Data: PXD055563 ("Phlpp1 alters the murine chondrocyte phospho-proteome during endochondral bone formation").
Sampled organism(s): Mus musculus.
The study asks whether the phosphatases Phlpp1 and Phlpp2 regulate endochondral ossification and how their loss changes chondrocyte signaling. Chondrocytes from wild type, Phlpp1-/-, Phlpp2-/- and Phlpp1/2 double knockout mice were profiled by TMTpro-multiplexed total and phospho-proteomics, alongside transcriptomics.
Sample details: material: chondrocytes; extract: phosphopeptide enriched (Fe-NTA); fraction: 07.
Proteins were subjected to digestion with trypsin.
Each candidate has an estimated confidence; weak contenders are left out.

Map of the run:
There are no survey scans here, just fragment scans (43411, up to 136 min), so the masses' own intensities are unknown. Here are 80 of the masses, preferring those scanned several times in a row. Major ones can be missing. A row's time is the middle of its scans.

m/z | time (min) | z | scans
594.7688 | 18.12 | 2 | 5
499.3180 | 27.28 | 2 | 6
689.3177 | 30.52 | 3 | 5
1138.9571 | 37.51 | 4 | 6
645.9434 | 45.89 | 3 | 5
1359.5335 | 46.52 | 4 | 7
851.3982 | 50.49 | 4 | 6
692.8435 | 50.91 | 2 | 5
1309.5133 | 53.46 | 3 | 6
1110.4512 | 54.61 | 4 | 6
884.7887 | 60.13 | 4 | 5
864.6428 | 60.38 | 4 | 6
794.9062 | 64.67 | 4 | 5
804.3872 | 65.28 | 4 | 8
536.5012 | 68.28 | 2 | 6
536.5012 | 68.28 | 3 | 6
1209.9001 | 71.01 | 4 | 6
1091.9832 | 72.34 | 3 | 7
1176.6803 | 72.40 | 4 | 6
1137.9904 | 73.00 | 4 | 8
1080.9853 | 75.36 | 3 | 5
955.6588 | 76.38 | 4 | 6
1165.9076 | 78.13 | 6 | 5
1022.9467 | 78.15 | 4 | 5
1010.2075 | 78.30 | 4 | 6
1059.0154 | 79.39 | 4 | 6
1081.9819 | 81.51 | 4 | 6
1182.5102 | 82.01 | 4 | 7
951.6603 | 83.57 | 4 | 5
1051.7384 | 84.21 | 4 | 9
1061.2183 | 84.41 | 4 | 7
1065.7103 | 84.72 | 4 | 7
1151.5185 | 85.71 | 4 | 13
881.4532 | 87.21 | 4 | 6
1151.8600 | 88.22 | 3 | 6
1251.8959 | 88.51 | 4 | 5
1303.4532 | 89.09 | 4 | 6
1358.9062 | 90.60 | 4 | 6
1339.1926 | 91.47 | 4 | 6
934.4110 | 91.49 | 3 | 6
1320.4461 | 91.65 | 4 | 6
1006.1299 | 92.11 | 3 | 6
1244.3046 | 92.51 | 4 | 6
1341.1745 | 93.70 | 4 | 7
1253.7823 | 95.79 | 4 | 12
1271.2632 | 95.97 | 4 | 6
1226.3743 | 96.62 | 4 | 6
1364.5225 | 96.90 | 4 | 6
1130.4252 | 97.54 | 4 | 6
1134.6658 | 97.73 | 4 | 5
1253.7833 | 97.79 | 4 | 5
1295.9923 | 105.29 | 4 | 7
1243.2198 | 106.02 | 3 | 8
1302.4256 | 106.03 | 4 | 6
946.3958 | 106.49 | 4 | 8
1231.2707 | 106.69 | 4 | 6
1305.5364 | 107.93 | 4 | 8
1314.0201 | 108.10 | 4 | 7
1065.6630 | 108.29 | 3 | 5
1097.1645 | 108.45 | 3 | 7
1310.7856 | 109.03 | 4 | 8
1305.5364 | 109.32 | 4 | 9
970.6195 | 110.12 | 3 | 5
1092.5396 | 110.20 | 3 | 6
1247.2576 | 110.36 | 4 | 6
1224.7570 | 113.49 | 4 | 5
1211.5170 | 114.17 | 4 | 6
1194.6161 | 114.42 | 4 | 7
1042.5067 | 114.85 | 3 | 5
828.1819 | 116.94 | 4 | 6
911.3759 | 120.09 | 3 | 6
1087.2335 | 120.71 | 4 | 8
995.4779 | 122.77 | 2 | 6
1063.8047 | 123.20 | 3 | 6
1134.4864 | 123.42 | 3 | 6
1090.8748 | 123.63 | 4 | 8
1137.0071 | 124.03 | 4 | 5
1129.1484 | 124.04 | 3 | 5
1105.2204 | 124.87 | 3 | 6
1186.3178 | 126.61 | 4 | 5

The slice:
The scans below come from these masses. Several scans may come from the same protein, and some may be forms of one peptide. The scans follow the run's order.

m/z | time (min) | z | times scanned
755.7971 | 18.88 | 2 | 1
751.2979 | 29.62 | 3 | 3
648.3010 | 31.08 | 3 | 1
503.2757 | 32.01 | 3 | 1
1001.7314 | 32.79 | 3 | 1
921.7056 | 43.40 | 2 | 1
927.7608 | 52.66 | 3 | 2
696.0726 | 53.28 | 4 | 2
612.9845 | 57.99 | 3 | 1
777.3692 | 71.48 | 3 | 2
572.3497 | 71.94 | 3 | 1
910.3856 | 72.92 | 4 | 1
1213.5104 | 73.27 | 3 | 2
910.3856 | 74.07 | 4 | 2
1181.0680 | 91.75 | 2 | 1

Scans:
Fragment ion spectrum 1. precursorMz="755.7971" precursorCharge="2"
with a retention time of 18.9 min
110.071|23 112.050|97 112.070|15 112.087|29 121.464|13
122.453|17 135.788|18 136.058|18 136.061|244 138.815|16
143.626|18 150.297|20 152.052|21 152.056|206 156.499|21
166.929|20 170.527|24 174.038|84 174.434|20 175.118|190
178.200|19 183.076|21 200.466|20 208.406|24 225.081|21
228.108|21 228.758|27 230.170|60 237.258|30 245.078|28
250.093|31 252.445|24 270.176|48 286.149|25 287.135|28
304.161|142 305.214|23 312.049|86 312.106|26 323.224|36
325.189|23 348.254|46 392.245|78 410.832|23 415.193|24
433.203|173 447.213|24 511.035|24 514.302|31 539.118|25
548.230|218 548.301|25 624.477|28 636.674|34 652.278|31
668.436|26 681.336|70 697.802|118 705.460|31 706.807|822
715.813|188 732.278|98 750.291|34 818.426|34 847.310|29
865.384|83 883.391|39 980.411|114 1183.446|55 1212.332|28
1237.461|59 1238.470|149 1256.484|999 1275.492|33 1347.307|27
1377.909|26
Peak labels: 175.118 [y1], 304.161 [y2], 433.203 [y3], 548.230 [y4], 392.245 [b1], 681.336 [b4], 286.149 [y2-18], 287.135 [y2-17], 415.193 [y3-18], 732.278 [y6-98], 847.310 [y7-98], 548.301 [b3-18], 865.384 [b6-98], 980.411 [b7-98], 706.807 [p-98^2], 112.087 [immonium R-17], 305.214 [whole tag]
Candidate sequences:
- (+304.21)-SSSDS(+79.97)DDEER (confidence 0.90)
- (+304.21)-SSS(+79.97)DSDDEER (confidence 0.05)
Protein: Pre-mRNA-splicing factor SLU7 (Slu7, Q8BHJ9)

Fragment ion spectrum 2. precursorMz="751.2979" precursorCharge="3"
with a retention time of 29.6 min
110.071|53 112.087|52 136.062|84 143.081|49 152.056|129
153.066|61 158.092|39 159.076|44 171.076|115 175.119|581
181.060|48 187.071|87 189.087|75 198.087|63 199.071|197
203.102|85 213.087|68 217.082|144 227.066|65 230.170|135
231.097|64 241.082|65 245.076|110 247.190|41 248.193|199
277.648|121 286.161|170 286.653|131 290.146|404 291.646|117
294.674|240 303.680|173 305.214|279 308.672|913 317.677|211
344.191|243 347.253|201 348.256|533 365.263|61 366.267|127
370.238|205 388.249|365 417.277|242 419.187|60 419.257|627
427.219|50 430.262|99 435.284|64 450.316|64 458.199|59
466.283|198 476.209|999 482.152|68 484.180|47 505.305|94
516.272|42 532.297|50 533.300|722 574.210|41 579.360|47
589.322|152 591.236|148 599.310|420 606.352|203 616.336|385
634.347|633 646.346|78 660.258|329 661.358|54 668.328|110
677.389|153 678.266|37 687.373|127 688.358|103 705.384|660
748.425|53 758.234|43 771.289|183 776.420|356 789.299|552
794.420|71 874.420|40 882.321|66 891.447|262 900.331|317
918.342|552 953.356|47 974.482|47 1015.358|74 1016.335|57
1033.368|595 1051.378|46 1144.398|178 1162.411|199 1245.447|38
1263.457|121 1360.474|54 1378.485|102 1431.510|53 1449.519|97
Peak labels: 175.119 [y1], 290.146 [y2], 419.187 [y3], 476.209 [y4], 591.236 [y5], 758.234 [y6], 419.257 [b1], 533.300 [b2], 634.347 [b3], 705.384 [b4], 776.420 [b5], 891.447 [b6], 158.092 [y1-17], 458.199 [y4-18], 574.210 [y5-17], 660.258 [y6-98], 789.299 [y7-98], 918.342 [y8-98], 1033.368 [y9-98], 1162.411 [y10-98], 1263.457 [y11-98], 1378.485 [y12-98], 1449.519 [y13-98], 516.272 [b2-17], 616.336 [b3-18], 687.373 [b4-18], 688.358 [b4-17], 874.420 [b6-17], 974.482 [b7-18], 505.305 [a2], 606.352 [a3], 677.389 [a4], 748.425 [a5], 143.081 [internal AA], 159.076 [internal AD-28], 187.071 [internal AD], 189.087 [internal DT-28], 199.071 [internal DT-18], 203.102 [internal TE-28], 213.087 [internal TE-18], 217.082 [internal DT], 227.066 [internal ED-18], 231.097 [internal TE], 245.076 [internal ED], 112.087 [immonium R-17], 305.214 [whole tag]
Candidate sequences:
- (+304.21)-NNTAADTEDEES(+79.97)DGEDR (confidence 0.99)
Protein: Nipped-B-like protein (Nipbl, Q6KCD5)

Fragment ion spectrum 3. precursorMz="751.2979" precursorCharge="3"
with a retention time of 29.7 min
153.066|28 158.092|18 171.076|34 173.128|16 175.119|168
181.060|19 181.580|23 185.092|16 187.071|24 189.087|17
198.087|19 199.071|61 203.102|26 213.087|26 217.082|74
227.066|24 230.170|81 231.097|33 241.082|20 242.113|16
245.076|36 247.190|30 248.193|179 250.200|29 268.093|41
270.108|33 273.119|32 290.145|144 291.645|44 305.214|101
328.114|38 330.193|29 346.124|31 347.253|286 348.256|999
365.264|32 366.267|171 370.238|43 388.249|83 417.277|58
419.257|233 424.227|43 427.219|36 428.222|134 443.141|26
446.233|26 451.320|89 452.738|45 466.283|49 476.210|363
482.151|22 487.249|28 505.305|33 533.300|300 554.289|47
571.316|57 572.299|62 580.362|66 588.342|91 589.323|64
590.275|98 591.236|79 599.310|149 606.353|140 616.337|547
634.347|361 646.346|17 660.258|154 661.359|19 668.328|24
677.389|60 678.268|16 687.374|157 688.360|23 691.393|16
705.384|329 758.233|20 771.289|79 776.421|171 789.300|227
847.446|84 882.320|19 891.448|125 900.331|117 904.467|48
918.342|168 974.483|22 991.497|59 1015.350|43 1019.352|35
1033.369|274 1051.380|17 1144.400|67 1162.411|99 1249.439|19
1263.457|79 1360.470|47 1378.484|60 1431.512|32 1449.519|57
Same precursor as scan 2 and at about the same time. Shared peaks include that scan's b4, b5, b6, y1, y2, y4, y5 and y6.
Peak labels: 175.119 [y1], 290.145 [y2], 476.210 [y4], 591.236 [y5], 758.233 [y6], 419.257 [b1], 533.300 [b2], 634.347 [b3], 705.384 [b4], 776.421 [b5], 891.448 [b6], 158.092 [y1-17], 273.119 [y2-17], 660.258 [y6-98], 789.300 [y7-98], 918.342 [y8-98], 1033.369 [y9-98], 1162.411 [y10-98], 1263.457 [y11-98], 1378.484 [y12-98], 1449.519 [y13-98], 616.337 [b3-18], 687.374 [b4-18], 688.360 [b4-17], 974.483 [b7-18], 505.305 [a2], 606.353 [a3], 677.389 [a4], 187.071 [internal AD], 189.087 [internal DT-28], 199.071 [internal DT-18], 203.102 [internal TE-28], 213.087 [internal TE-18], 217.082 [internal DT], 227.066 [internal ED-18], 231.097 [internal TE], 245.076 [internal ED], 328.114 [internal DTE-18], 346.124 [internal DTE], 305.214 [whole tag]
Candidate sequences:
- (+304.21)-NNTAADTEDEES(+79.97)DGEDR (confidence 0.99)
Protein: Nipped-B-like protein (Nipbl, Q6KCD5)

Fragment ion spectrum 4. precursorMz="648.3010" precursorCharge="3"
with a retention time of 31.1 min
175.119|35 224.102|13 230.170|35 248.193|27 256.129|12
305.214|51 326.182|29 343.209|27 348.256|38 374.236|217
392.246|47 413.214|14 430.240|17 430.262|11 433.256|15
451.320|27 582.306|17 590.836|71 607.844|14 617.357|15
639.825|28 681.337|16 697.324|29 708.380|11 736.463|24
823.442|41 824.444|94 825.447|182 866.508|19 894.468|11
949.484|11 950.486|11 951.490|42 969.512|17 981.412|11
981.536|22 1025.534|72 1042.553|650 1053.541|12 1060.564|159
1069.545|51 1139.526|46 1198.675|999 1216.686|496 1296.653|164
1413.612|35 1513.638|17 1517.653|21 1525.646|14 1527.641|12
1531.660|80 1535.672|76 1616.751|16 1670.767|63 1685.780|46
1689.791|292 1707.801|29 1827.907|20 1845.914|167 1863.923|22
Against scan 1, the neutral mass is about 432.30 Da heavier. The peaks in common include scan 1's b1 and b4. Shifted by that mass: scan 1's y2 to 736.463 (y3 here).
Peak labels: 451.320 [y1], 736.463 [y3], 433.256 [y4^2], 392.246 [b1], 681.337 [b4], 305.214 [whole tag]
Candidate sequences:
- (+304.21)-SSSDS(+79.97)DDEERK(+304.21) (confidence 0.80)
Protein: Pre-mRNA-splicing factor SLU7 (Slu7, Q8BHJ9), if the peptide is right

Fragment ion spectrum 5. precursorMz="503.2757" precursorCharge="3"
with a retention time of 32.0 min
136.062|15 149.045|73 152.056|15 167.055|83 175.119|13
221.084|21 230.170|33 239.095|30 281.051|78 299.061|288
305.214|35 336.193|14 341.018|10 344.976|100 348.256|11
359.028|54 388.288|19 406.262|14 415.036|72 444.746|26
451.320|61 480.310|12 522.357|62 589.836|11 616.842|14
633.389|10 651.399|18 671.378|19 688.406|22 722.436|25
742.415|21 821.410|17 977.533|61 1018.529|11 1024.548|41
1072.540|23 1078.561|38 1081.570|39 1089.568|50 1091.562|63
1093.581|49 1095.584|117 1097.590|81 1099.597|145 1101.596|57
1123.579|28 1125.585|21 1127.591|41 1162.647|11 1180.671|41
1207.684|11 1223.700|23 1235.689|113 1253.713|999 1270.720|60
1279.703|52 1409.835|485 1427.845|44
Peak labels: 451.320 [y1], 522.357 [y2], 651.399 [y3], 722.436 [y4], 406.262 [b1], 633.389 [y3-18], 688.406 [b4-98], 444.746 [b6-98^2], 305.214 [whole tag]
Candidate sequences:
- (+304.21)-TGS(+79.97)RAEAK(+304.21) (confidence 0.85)
- (+304.21)-T(+79.97)GSRAEAK(+304.21) (confidence 0.05)
Protein: Phospholipid-transporting ATPase VA (Atp10a, O54827)

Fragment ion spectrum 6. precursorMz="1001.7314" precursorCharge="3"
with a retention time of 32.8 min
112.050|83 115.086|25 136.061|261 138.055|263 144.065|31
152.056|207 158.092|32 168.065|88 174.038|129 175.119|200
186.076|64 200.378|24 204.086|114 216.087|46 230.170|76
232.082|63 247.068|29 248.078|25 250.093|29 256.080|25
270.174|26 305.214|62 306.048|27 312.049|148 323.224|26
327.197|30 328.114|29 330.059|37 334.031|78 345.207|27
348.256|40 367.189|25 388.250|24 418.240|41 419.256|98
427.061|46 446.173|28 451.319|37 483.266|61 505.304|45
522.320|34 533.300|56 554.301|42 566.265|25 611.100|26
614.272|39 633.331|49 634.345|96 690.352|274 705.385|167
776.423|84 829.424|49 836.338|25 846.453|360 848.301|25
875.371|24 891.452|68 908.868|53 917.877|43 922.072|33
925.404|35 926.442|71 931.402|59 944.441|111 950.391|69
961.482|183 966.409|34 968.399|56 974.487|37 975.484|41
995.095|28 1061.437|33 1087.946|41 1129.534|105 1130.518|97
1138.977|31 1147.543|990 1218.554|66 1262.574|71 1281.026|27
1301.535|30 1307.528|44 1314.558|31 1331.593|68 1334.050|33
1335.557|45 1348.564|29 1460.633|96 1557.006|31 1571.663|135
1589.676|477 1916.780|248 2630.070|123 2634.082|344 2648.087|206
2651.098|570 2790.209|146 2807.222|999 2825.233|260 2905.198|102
Relative to scan 2, this peptide measures about 751.30 Da heavier. The peaks in common include scan 2's b1, b2, b3, b4, b5, b6 and y1.
Peak labels: 175.119 [y1], 418.240 [y4], 633.331 [y7], 690.352 [y8], 846.453 [y9], 961.482 [y10], 1147.543 [y12], 1262.574 [y13], 419.256 [b1], 533.300 [b2], 634.345 [b3], 705.385 [b4], 776.423 [b5], 891.452 [b6], 158.092 [y1-17], 829.424 [y9-17], 1129.534 [y12-18], 1130.518 [y12-17], 1331.593 [y14-98], 1460.633 [y15-98], 1589.676 [y16-98], 974.487 [b7-98], 1218.554 [b9-98], 505.304 [a2], 305.214 [whole tag], 975.484 [b7-98 13C]
Candidate sequences:
- (+304.21)-NNTAADT(+79.97)EDEES(+79.97)DGEDRGGGTSGVR (confidence 0.99)
Protein: a variant or close relative of Nipped-B-like protein (Nipbl, Q6KCD5)

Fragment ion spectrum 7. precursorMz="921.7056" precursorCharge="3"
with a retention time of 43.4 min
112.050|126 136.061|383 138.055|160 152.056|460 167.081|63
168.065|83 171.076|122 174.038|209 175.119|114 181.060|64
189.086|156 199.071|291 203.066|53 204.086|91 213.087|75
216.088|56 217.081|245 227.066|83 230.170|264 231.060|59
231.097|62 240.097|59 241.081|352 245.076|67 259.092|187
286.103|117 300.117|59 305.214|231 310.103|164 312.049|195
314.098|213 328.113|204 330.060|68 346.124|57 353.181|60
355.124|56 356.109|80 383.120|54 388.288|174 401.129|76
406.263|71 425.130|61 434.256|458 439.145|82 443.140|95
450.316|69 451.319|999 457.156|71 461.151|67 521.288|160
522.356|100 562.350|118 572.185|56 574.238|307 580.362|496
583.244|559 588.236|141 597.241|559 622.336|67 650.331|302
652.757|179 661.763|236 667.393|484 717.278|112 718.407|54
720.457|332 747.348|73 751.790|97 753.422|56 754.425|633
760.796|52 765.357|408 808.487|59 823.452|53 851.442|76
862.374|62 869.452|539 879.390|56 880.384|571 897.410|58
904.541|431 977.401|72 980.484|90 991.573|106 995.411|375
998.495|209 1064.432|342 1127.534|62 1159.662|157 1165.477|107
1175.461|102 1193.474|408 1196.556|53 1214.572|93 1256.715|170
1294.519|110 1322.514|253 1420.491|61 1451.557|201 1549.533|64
Peak labels: 451.319 [y1], 580.362 [y2], 667.393 [y3], 754.425 [y4], 869.452 [y5], 998.495 [y6], 1127.534 [y7], 1214.572 [y8], 434.256 [b1], 521.288 [b2], 650.331 [b3], 765.357 [b4], 880.384 [b5], 995.411 [b6], 1420.491 [b9], 1549.533 [b10], 562.350 [y2-18], 851.442 [y5-18], 980.484 [y6-18], 1196.556 [y8-18], 747.348 [b4-18], 862.374 [b5-18], 977.401 [b6-18], 1064.432 [b7-98], 1193.474 [b8-98], 1322.514 [b9-98], 1451.557 [b10-98], 406.263 [a1], 622.336 [a3], 189.086 [internal SE-28], 199.071 [internal SE-18], 203.066 [internal DS], 217.081 [internal SE], 227.066 [internal ED-18], 231.060 [internal DD], 231.097 [internal EE-28], 241.081 [internal EE-18], 245.076 [internal ED], 259.092 [internal EE], 328.113 [internal EES-18], 346.124 [internal EES], 461.151 [internal SEED], 305.214 [whole tag]
Candidate sequences:
- (+304.21)-ESEDDDS(+79.97)EEESEEDSSEK(+304.21) (confidence 0.99)
Protein: 17S U2 SnRNP complex component HTATSF1 (Htatsf1, Q8BGC0)

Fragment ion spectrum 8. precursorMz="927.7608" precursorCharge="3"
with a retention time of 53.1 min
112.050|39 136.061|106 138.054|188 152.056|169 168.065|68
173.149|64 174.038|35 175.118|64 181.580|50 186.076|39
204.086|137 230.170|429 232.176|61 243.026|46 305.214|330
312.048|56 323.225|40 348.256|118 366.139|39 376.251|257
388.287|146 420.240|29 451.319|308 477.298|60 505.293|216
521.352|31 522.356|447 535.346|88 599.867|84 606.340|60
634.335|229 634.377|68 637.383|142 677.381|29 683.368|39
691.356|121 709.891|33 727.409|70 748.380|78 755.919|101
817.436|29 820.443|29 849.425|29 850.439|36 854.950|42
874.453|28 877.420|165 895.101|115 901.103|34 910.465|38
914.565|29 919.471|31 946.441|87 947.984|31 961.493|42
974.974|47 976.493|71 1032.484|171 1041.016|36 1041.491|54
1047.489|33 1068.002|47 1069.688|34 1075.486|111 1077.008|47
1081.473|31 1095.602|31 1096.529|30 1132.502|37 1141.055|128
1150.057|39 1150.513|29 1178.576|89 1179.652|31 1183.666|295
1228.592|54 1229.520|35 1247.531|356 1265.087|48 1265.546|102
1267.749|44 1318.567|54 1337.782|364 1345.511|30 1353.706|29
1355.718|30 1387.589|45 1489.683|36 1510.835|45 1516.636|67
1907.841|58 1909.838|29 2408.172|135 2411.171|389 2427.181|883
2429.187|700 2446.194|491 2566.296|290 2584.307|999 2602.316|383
Peak labels: 451.319 [y1], 522.356 [y2], 637.383 [y3], 1069.688 [y4], 535.346 [y4^2], 599.867 [y5^2], 683.368 [y6^2], 376.251 [b1], 505.293 [b2], 634.335 [b3], 691.356 [b4], 748.380 [b5], 877.420 [b6], 1345.511 [b10], 1267.749 [y6-98], 634.377 [y6-98^2], 727.409 [y8-98^2], 1510.835 [y9-98], 755.919 [y9-98^2], 820.443 [y10-98^2], 946.441 [b7-98], 1075.486 [b8-98], 1132.502 [b9-98], 1247.531 [b10-98], 1318.567 [b11-98], 1081.473 [b15-98^2], 348.256 [a1], 477.298 [a2], 606.340 [a3], 849.425 [a6], 895.101 [p-98^3], 677.381 [internal EK(+304.21)D], 305.214 [whole tag]
Candidate sequences:
- (+304.21)-AEEGGES(+79.97)EGDAS(+79.97)EK(+304.21)DAK(+304.21) (confidence 0.99)
Protein: 17S U2 SnRNP complex component HTATSF1 (Htatsf1, Q8BGC0)

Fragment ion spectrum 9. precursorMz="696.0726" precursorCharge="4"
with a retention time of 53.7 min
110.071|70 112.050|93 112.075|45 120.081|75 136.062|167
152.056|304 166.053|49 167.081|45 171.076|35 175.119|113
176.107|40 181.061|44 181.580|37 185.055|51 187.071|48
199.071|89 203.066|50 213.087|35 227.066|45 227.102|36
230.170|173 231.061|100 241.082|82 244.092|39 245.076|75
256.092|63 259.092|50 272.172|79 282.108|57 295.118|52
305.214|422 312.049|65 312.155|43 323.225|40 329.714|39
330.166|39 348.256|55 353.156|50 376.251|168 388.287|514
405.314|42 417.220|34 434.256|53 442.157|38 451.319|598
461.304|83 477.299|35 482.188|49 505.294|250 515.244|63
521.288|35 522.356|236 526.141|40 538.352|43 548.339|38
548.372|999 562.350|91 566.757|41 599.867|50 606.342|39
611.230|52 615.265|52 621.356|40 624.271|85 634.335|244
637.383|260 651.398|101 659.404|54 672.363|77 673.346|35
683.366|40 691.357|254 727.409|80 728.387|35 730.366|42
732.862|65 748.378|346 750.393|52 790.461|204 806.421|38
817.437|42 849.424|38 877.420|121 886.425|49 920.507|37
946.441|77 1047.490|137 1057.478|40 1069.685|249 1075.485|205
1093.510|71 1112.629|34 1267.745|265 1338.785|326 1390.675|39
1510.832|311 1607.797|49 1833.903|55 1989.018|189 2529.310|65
Same neutral mass as scan 8, in a different charge state. Shared peaks include that scan's b5, b6, y1, y2, y3, y4, y5^2 and y6^2.
Peak labels: 451.319 [y1], 522.356 [y2], 637.383 [y3], 1069.685 [y4], 599.867 [y5^2], 683.366 [y6^2], 376.251 [b1], 505.294 [b2], 634.335 [b3], 691.357 [b4], 748.378 [b5], 877.420 [b6], 1267.745 [y6-98], 1338.785 [y7-98], 727.409 [y8-98^2], 1510.832 [y9-98], 673.346 [b4-18], 730.366 [b5-18], 946.441 [b7-98], 1075.485 [b8-98], 348.256 [a1], 477.299 [a2], 606.342 [a3], 849.424 [a6], 244.092 [internal EGG], 305.214 [whole tag]
Candidate sequences:
- (+304.21)-AEEGGES(+79.97)EGDAS(+79.97)EK(+304.21)DAK(+304.21) (confidence 0.99)
Protein: 17S U2 SnRNP complex component HTATSF1 (Htatsf1, Q8BGC0)

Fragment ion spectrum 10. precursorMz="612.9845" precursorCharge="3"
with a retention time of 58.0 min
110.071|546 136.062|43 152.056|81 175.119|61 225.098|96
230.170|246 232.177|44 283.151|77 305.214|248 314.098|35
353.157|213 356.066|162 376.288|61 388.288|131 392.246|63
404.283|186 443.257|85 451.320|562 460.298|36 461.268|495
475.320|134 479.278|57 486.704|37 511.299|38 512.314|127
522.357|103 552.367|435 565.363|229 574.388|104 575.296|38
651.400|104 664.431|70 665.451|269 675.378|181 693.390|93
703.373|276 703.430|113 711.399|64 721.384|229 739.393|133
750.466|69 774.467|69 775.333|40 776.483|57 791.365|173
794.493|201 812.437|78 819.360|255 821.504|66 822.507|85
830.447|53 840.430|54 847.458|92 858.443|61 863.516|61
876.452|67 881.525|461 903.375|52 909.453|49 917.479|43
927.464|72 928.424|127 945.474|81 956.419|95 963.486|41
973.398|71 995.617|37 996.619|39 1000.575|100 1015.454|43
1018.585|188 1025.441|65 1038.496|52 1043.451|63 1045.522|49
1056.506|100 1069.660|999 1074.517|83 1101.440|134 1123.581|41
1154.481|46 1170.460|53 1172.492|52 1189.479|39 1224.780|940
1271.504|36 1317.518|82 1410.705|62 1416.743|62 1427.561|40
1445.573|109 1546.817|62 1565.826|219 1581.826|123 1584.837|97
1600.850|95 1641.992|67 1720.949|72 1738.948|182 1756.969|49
Peak labels: 451.320 [y1], 552.367 [y2], 665.451 [y3], 794.493 [y4], 881.525 [y5], 1018.585 [y6], 392.246 [b1], 819.360 [b4], 956.419 [b5], 1043.451 [b6], 1172.492 [b7], 776.483 [y4-18], 863.516 [y5-18], 1000.575 [y6-18], 461.268 [b2-98], 721.384 [b4-98], 858.443 [b5-98], 945.474 [b6-98], 1025.441 [b6-18], 1074.517 [b7-98], 1154.481 [b7-18], 791.365 [a4], 928.424 [a5], 1015.454 [a6], 110.071 [immonium H], 305.214 [whole tag]
Candidate sequences:
- (+304.21)-SS(+79.97)PYHSELTK(+304.21) (confidence 0.99)
Protein: Protein SREK1IP1 (Srek1ip1, Q4V9W2)

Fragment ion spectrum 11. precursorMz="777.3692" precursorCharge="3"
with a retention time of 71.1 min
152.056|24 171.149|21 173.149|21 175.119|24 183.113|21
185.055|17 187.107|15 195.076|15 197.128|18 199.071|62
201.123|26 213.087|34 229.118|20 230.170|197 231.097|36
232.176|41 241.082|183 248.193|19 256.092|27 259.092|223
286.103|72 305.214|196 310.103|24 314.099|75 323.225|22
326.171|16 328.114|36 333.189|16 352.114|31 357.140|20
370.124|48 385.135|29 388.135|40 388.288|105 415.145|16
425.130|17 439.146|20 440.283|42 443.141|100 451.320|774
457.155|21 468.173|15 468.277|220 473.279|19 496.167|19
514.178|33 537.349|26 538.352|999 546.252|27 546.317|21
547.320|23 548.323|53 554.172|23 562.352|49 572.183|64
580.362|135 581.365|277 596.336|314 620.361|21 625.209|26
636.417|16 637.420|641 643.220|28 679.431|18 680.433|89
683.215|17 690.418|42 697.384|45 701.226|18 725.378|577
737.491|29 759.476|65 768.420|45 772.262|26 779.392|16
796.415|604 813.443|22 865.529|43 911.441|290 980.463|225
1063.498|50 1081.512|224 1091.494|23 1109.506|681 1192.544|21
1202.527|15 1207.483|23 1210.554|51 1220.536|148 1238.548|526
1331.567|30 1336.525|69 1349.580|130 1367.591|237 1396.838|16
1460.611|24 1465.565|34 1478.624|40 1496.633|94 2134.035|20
Peak labels: 451.320 [y1], 538.352 [y2], 637.420 [y3], 865.529 [y5], 468.277 [b1], 596.336 [b2], 725.378 [b3], 796.415 [b4], 911.441 [b5], 1207.483 [b7], 1336.525 [b8], 1465.565 [b9], 779.392 [b4-17], 980.463 [b6-98], 1109.506 [b7-98], 1238.548 [b8-98], 1367.591 [b9-98], 1496.633 [b10-98], 440.283 [a1], 697.384 [a3], 768.420 [a4], 187.107 [internal VS], 201.123 [internal EV-28], 229.118 [internal EV], 231.097 [internal EE-28], 241.082 [internal EE-18], 259.092 [internal EE], 370.124 [internal EEE-18], 388.135 [internal EEE], 305.214 [whole tag]
Candidate sequences:
- (+304.21)-YQEADS(+79.97)EEEEVVSK(+304.21) (confidence 0.99)
Protein: Phospholipid-transporting ATPase VA (Atp10a, O54827)

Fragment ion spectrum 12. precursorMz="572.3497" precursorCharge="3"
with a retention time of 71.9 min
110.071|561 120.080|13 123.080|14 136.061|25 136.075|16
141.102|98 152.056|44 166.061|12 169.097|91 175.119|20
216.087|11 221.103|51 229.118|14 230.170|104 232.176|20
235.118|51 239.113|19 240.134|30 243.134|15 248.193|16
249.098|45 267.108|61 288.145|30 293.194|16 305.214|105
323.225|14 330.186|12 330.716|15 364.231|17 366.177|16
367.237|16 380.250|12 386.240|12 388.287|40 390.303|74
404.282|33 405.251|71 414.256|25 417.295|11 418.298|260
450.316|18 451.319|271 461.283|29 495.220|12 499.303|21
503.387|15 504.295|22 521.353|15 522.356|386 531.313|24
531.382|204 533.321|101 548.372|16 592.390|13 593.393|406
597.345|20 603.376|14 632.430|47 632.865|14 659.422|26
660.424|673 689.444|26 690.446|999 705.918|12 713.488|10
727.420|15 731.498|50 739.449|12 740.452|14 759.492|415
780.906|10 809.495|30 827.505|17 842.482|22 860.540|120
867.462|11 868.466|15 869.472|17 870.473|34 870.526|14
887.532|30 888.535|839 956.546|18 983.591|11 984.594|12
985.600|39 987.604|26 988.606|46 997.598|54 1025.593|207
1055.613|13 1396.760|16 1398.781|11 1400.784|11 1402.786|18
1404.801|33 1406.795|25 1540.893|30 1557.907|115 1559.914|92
Peak labels: 451.319 [y1], 522.356 [y2], 593.393 [y3], 690.446 [y4], 827.505 [y5], 414.256 [y5^2], 956.546 [y6], 1055.613 [y7], 418.298 [b1], 531.382 [b2], 660.424 [b3], 759.492 [b4], 888.535 [b5], 1025.593 [b6], 597.345 [b8^2], 632.865 [b9^2], 870.526 [b5-18], 504.295 [b6-18^2], 390.303 [a1], 503.387 [a2], 632.430 [a3], 731.498 [a4], 860.540 [a5], 997.598 [a6], 141.102 [internal PA-28], 169.097 [internal PA], 229.118 [internal EV], 235.118 [internal HP], 239.113 [internal EH-28], 240.134 [internal PAA], 243.134 [internal LE], 249.098 [internal EH-18], 267.108 [internal EH], 366.177 [internal VEH], 495.220 [internal EVEH], 110.071 [immonium H], 305.214 [whole tag]
Candidate sequences:
- (+304.21)-LLEVEHPAAK(+304.21) (confidence 0.99)
Protein: T-complex protein 1 subunit alpha (Tcp1, P11983)

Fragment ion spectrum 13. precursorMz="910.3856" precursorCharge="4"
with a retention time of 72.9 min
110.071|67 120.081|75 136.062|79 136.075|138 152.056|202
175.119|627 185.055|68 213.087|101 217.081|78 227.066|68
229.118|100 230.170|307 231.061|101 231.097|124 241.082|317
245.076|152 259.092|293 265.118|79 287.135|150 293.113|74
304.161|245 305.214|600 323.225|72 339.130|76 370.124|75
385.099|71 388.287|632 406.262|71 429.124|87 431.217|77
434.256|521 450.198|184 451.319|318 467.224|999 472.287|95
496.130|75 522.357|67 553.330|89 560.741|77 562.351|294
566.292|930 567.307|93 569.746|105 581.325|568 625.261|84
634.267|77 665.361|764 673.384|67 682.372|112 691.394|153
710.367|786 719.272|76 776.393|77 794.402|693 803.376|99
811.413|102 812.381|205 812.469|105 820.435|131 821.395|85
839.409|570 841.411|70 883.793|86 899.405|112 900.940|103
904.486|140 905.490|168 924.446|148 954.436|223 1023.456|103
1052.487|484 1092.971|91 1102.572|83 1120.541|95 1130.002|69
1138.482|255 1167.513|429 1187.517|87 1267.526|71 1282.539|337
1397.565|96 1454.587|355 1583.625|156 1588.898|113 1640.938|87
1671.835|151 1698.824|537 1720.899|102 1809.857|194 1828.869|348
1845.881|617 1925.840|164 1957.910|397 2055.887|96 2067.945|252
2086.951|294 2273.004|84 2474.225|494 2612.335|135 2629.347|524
Peak labels: 175.119 [y1], 304.161 [y2], 467.224 [y3], 566.292 [y4], 665.361 [y5], 794.402 [y6], 1052.487 [y8], 1167.513 [y9], 1282.539 [y10], 1397.565 [y11], 1454.587 [y12], 1583.625 [y13], 434.256 [b1], 581.325 [b2], 710.367 [b3], 839.409 [b4], 954.436 [b5], 899.405 [b9^2], 2055.887 [b11], 1092.971 [b12^2], 287.135 [y2-17], 450.198 [y3-17], 776.393 [y6-18], 821.395 [b4-18], 1023.456 [b6-98], 1138.482 [b7-98], 1267.526 [b8-98], 1828.869 [b10-98], 1957.910 [b11-98], 2086.951 [b12-98], 1130.002 [b14-98^2], 1187.517 [b15-98^2], 406.262 [a1], 553.330 [a2], 682.372 [a3], 811.413 [a4], 217.081 [internal ED-28], 227.066 [internal ED-18], 229.118 [internal EV], 231.061 [internal DD], 231.097 [internal EE-28], 241.082 [internal EE-18], 245.076 [internal ED], 259.092 [internal EE], 265.118 [internal YE-28], 293.113 [internal YE], 562.351 [internal EK(+304.21)], 673.384 [internal EK(+304.21)E-18], 691.394 [internal EK(+304.21)E], 820.435 [internal EK(+304.21)EE], 120.081 [immonium F], 136.075 [immonium Y], 305.214 [whole tag]
Candidate sequences:
- (+304.21)-EFEEDS(+79.97)DEK(+304.21)EEEGDDDEEEVVYER (confidence 0.99)
Protein: 17S U2 SnRNP complex component HTATSF1 (Htatsf1, Q8BGC0)

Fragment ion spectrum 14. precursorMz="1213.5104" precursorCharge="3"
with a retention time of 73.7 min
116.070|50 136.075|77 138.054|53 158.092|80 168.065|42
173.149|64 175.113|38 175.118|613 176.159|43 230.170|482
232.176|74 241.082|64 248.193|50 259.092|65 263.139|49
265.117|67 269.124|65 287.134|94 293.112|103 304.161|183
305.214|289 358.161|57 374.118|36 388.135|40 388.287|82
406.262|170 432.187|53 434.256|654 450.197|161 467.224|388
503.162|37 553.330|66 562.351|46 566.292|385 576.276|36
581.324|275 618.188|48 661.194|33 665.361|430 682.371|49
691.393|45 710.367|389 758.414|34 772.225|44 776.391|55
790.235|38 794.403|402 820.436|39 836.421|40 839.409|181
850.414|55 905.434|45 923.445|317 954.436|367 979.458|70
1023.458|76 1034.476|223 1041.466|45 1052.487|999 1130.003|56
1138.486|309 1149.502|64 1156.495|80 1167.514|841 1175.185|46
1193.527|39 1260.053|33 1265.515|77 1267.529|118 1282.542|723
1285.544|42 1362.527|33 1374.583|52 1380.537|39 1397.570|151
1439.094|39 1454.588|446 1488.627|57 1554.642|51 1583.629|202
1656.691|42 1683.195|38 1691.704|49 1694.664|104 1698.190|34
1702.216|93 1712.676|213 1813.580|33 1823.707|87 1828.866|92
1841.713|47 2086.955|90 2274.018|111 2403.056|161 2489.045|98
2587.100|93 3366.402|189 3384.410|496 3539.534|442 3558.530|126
The same neutral mass as scan 13, in a different charge state. Recurring here: that scan's y5, y6, y8, y9, y10, y11, y12 and y13.
Peak labels: 175.118 [y1], 304.161 [y2], 467.224 [y3], 566.292 [y4], 665.361 [y5], 794.403 [y6], 923.445 [y7], 1052.487 [y8], 1167.514 [y9], 1282.542 [y10], 1397.570 [y11], 1454.588 [y12], 1583.629 [y13], 1712.676 [y14], 1841.713 [y15], 2274.018 [y16], 2403.056 [y17], 434.256 [b1], 581.324 [b2], 710.367 [b3], 839.409 [b4], 954.436 [b5], 158.092 [y1-17], 287.134 [y2-17], 450.197 [y3-17], 776.391 [y6-18], 905.434 [y7-18], 1034.476 [y8-18], 1149.502 [y9-18], 1265.515 [y10-17], 1380.537 [y11-17], 1694.664 [y14-18], 1823.707 [y15-18], 1193.527 [y17-17^2], 2587.100 [y19-98], 1023.458 [b6-98], 1138.486 [b7-98], 1267.529 [b8-98], 850.414 [b9-98^2], 1828.866 [b10-98], 979.458 [b11-98^2], 2086.955 [b12-98], 1130.003 [b14-98^2], 2489.045 [b16-98], 3366.402 [b23-98], 406.262 [a1], 553.330 [a2], 682.371 [a3], 241.082 [internal EE-18], 259.092 [internal EE], 263.139 [internal VY], 265.117 [internal YE-28], 293.112 [internal YE], 358.161 [internal EEV], 374.118 [internal EED], 388.135 [internal EEE], 503.162 [internal DEEE], 562.351 [internal EK(+304.21)], 691.393 [internal EK(+304.21)E], 820.436 [internal EK(+304.21)EE], 136.075 [immonium Y], 305.214 [whole tag]
Candidate sequences:
- (+304.21)-EFEEDS(+79.97)DEK(+304.21)EEEGDDDEEEVVYER (confidence 0.99)
Protein: 17S U2 SnRNP complex component HTATSF1 (Htatsf1, Q8BGC0)

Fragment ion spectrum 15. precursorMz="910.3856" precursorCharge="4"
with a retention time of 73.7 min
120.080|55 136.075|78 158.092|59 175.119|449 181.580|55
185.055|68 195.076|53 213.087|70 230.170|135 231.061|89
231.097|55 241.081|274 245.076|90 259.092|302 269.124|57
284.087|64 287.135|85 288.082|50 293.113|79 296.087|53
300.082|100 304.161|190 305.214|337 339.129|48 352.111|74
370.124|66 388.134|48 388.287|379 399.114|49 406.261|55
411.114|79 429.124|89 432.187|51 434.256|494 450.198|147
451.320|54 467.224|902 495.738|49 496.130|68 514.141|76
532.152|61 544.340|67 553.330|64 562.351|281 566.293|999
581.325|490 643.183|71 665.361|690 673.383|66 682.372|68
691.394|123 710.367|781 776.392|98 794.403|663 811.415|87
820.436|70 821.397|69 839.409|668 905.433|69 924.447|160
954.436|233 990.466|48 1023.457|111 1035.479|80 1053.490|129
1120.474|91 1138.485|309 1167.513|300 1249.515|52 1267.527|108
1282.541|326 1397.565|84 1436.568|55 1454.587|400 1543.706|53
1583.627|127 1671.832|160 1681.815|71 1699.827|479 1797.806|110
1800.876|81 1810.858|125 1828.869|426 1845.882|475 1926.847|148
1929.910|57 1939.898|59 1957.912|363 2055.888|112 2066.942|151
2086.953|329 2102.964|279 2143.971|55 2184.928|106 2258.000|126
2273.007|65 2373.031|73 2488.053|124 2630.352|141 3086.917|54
The same precursor as scan 13. Recurring here: that scan's y4, y5, y6, y9, y10, y11, y12 and y13.
Peak labels: 175.119 [y1], 304.161 [y2], 467.224 [y3], 566.293 [y4], 665.361 [y5], 794.403 [y6], 1167.513 [y9], 1282.541 [y10], 1397.565 [y11], 1454.587 [y12], 1583.627 [y13], 434.256 [b1], 581.325 [b2], 710.367 [b3], 839.409 [b4], 954.436 [b5], 1797.806 [b9], 1926.847 [b10], 2055.888 [b11], 2184.928 [b12], 158.092 [y1-17], 287.135 [y2-17], 450.198 [y3-17], 776.392 [y6-18], 905.433 [y7-18], 1436.568 [y12-18], 821.397 [b4-18], 1023.457 [b6-98], 1138.485 [b7-98], 1267.527 [b8-98], 1699.827 [b9-98], 1828.869 [b10-98], 1957.912 [b11-98], 2086.953 [b12-98], 2143.971 [b13-98], 406.261 [a1], 553.330 [a2], 682.372 [a3], 811.415 [a4], 231.061 [internal DD], 231.097 [internal EE-28], 241.081 [internal EE-18], 245.076 [internal ED], 259.092 [internal EE], 288.082 [internal GDD], 293.113 [internal YE], 370.124 [internal EEE-18], 388.134 [internal EEE], 544.340 [internal EK(+304.21)-18], 562.351 [internal EK(+304.21)], 673.383 [internal EK(+304.21)E-18], 691.394 [internal EK(+304.21)E], 820.436 [internal EK(+304.21)EE], 120.080 [immonium F], 136.075 [immonium Y], 305.214 [whole tag]
Candidate sequences:
- (+304.21)-EFEEDS(+79.97)DEK(+304.21)EEEGDDDEEEVVYER (confidence 0.99)
Protein: 17S U2 SnRNP complex component HTATSF1 (Htatsf1, Q8BGC0)

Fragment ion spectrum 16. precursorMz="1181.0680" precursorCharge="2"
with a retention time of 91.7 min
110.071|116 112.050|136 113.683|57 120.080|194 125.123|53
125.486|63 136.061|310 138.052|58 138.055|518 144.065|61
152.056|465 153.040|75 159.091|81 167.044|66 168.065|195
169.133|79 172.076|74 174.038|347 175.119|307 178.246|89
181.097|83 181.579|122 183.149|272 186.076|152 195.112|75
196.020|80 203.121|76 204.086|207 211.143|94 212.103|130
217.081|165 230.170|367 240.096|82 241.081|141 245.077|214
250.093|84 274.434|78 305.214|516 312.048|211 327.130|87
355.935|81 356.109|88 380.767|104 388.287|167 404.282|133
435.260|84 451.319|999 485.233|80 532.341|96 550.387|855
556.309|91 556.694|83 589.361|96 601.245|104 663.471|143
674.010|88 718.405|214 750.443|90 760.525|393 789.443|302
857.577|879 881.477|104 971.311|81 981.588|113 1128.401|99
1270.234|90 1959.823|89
Peak labels: none
Candidate sequences: unidentified

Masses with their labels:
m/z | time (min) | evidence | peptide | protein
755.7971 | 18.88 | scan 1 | (+304.21)-SSSDS(+79.97)DDEER (site uncertain) | Slu7
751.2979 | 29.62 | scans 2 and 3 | (+304.21)-NNTAADTEDEES(+79.97)DGEDR | Nipbl
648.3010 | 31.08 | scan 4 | (+304.21)-SSSDS(+79.97)DDEERK(+304.21) (uncertain) | Slu7, if the peptide is right
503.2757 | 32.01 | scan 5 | (+304.21)-TGS(+79.97)RAEAK(+304.21) (site uncertain) | Atp10a
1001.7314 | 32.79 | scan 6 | (+304.21)-NNTAADT(+79.97)EDEES(+79.97)DGEDRGGGTSGVR | a variant or close relative of Nipbl
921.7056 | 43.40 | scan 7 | (+304.21)-ESEDDDS(+79.97)EEESEEDSSEK(+304.21) | Htatsf1
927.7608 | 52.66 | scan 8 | (+304.21)-AEEGGES(+79.97)EGDAS(+79.97)EK(+304.21)DAK(+304.21) | Htatsf1
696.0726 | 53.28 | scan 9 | (+304.21)-AEEGGES(+79.97)EGDAS(+79.97)EK(+304.21)DAK(+304.21) | Htatsf1
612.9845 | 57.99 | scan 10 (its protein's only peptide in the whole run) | (+304.21)-SS(+79.97)PYHSELTK(+304.21) | Srek1ip1 (rests on one peptide)
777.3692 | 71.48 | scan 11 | (+304.21)-YQEADS(+79.97)EEEEVVSK(+304.21) | Atp10a
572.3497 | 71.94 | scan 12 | (+304.21)-LLEVEHPAAK(+304.21) | Tcp1
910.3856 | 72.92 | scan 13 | (+304.21)-EFEEDS(+79.97)DEK(+304.21)EEEGDDDEEEVVYER | Htatsf1
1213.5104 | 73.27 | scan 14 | (+304.21)-EFEEDS(+79.97)DEK(+304.21)EEEGDDDEEEVVYER | Htatsf1
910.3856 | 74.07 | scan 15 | (+304.21)-EFEEDS(+79.97)DEK(+304.21)EEEGDDDEEEVVYER | Htatsf1
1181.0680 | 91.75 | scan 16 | unassigned | -

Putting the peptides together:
- Scans 2, 3 and 6: 2 peptides of Nipped-B-like protein (Nipbl, Q6KCD5) or of its close relatives.
- Scans 5 and 11: 2 peptides of Phospholipid-transporting ATPase VA (Atp10a, O54827). These scans cover residues 465-478 and 509-516 of its 1508 residues.
- Scans 7, 8, 9, 13, 14 and 15: 3 peptides of 17S U2 SnRNP complex component HTATSF1 (Htatsf1, Q8BGC0). These scans cover residues 435-451, 537-554 and 616-639 of its 757 residues.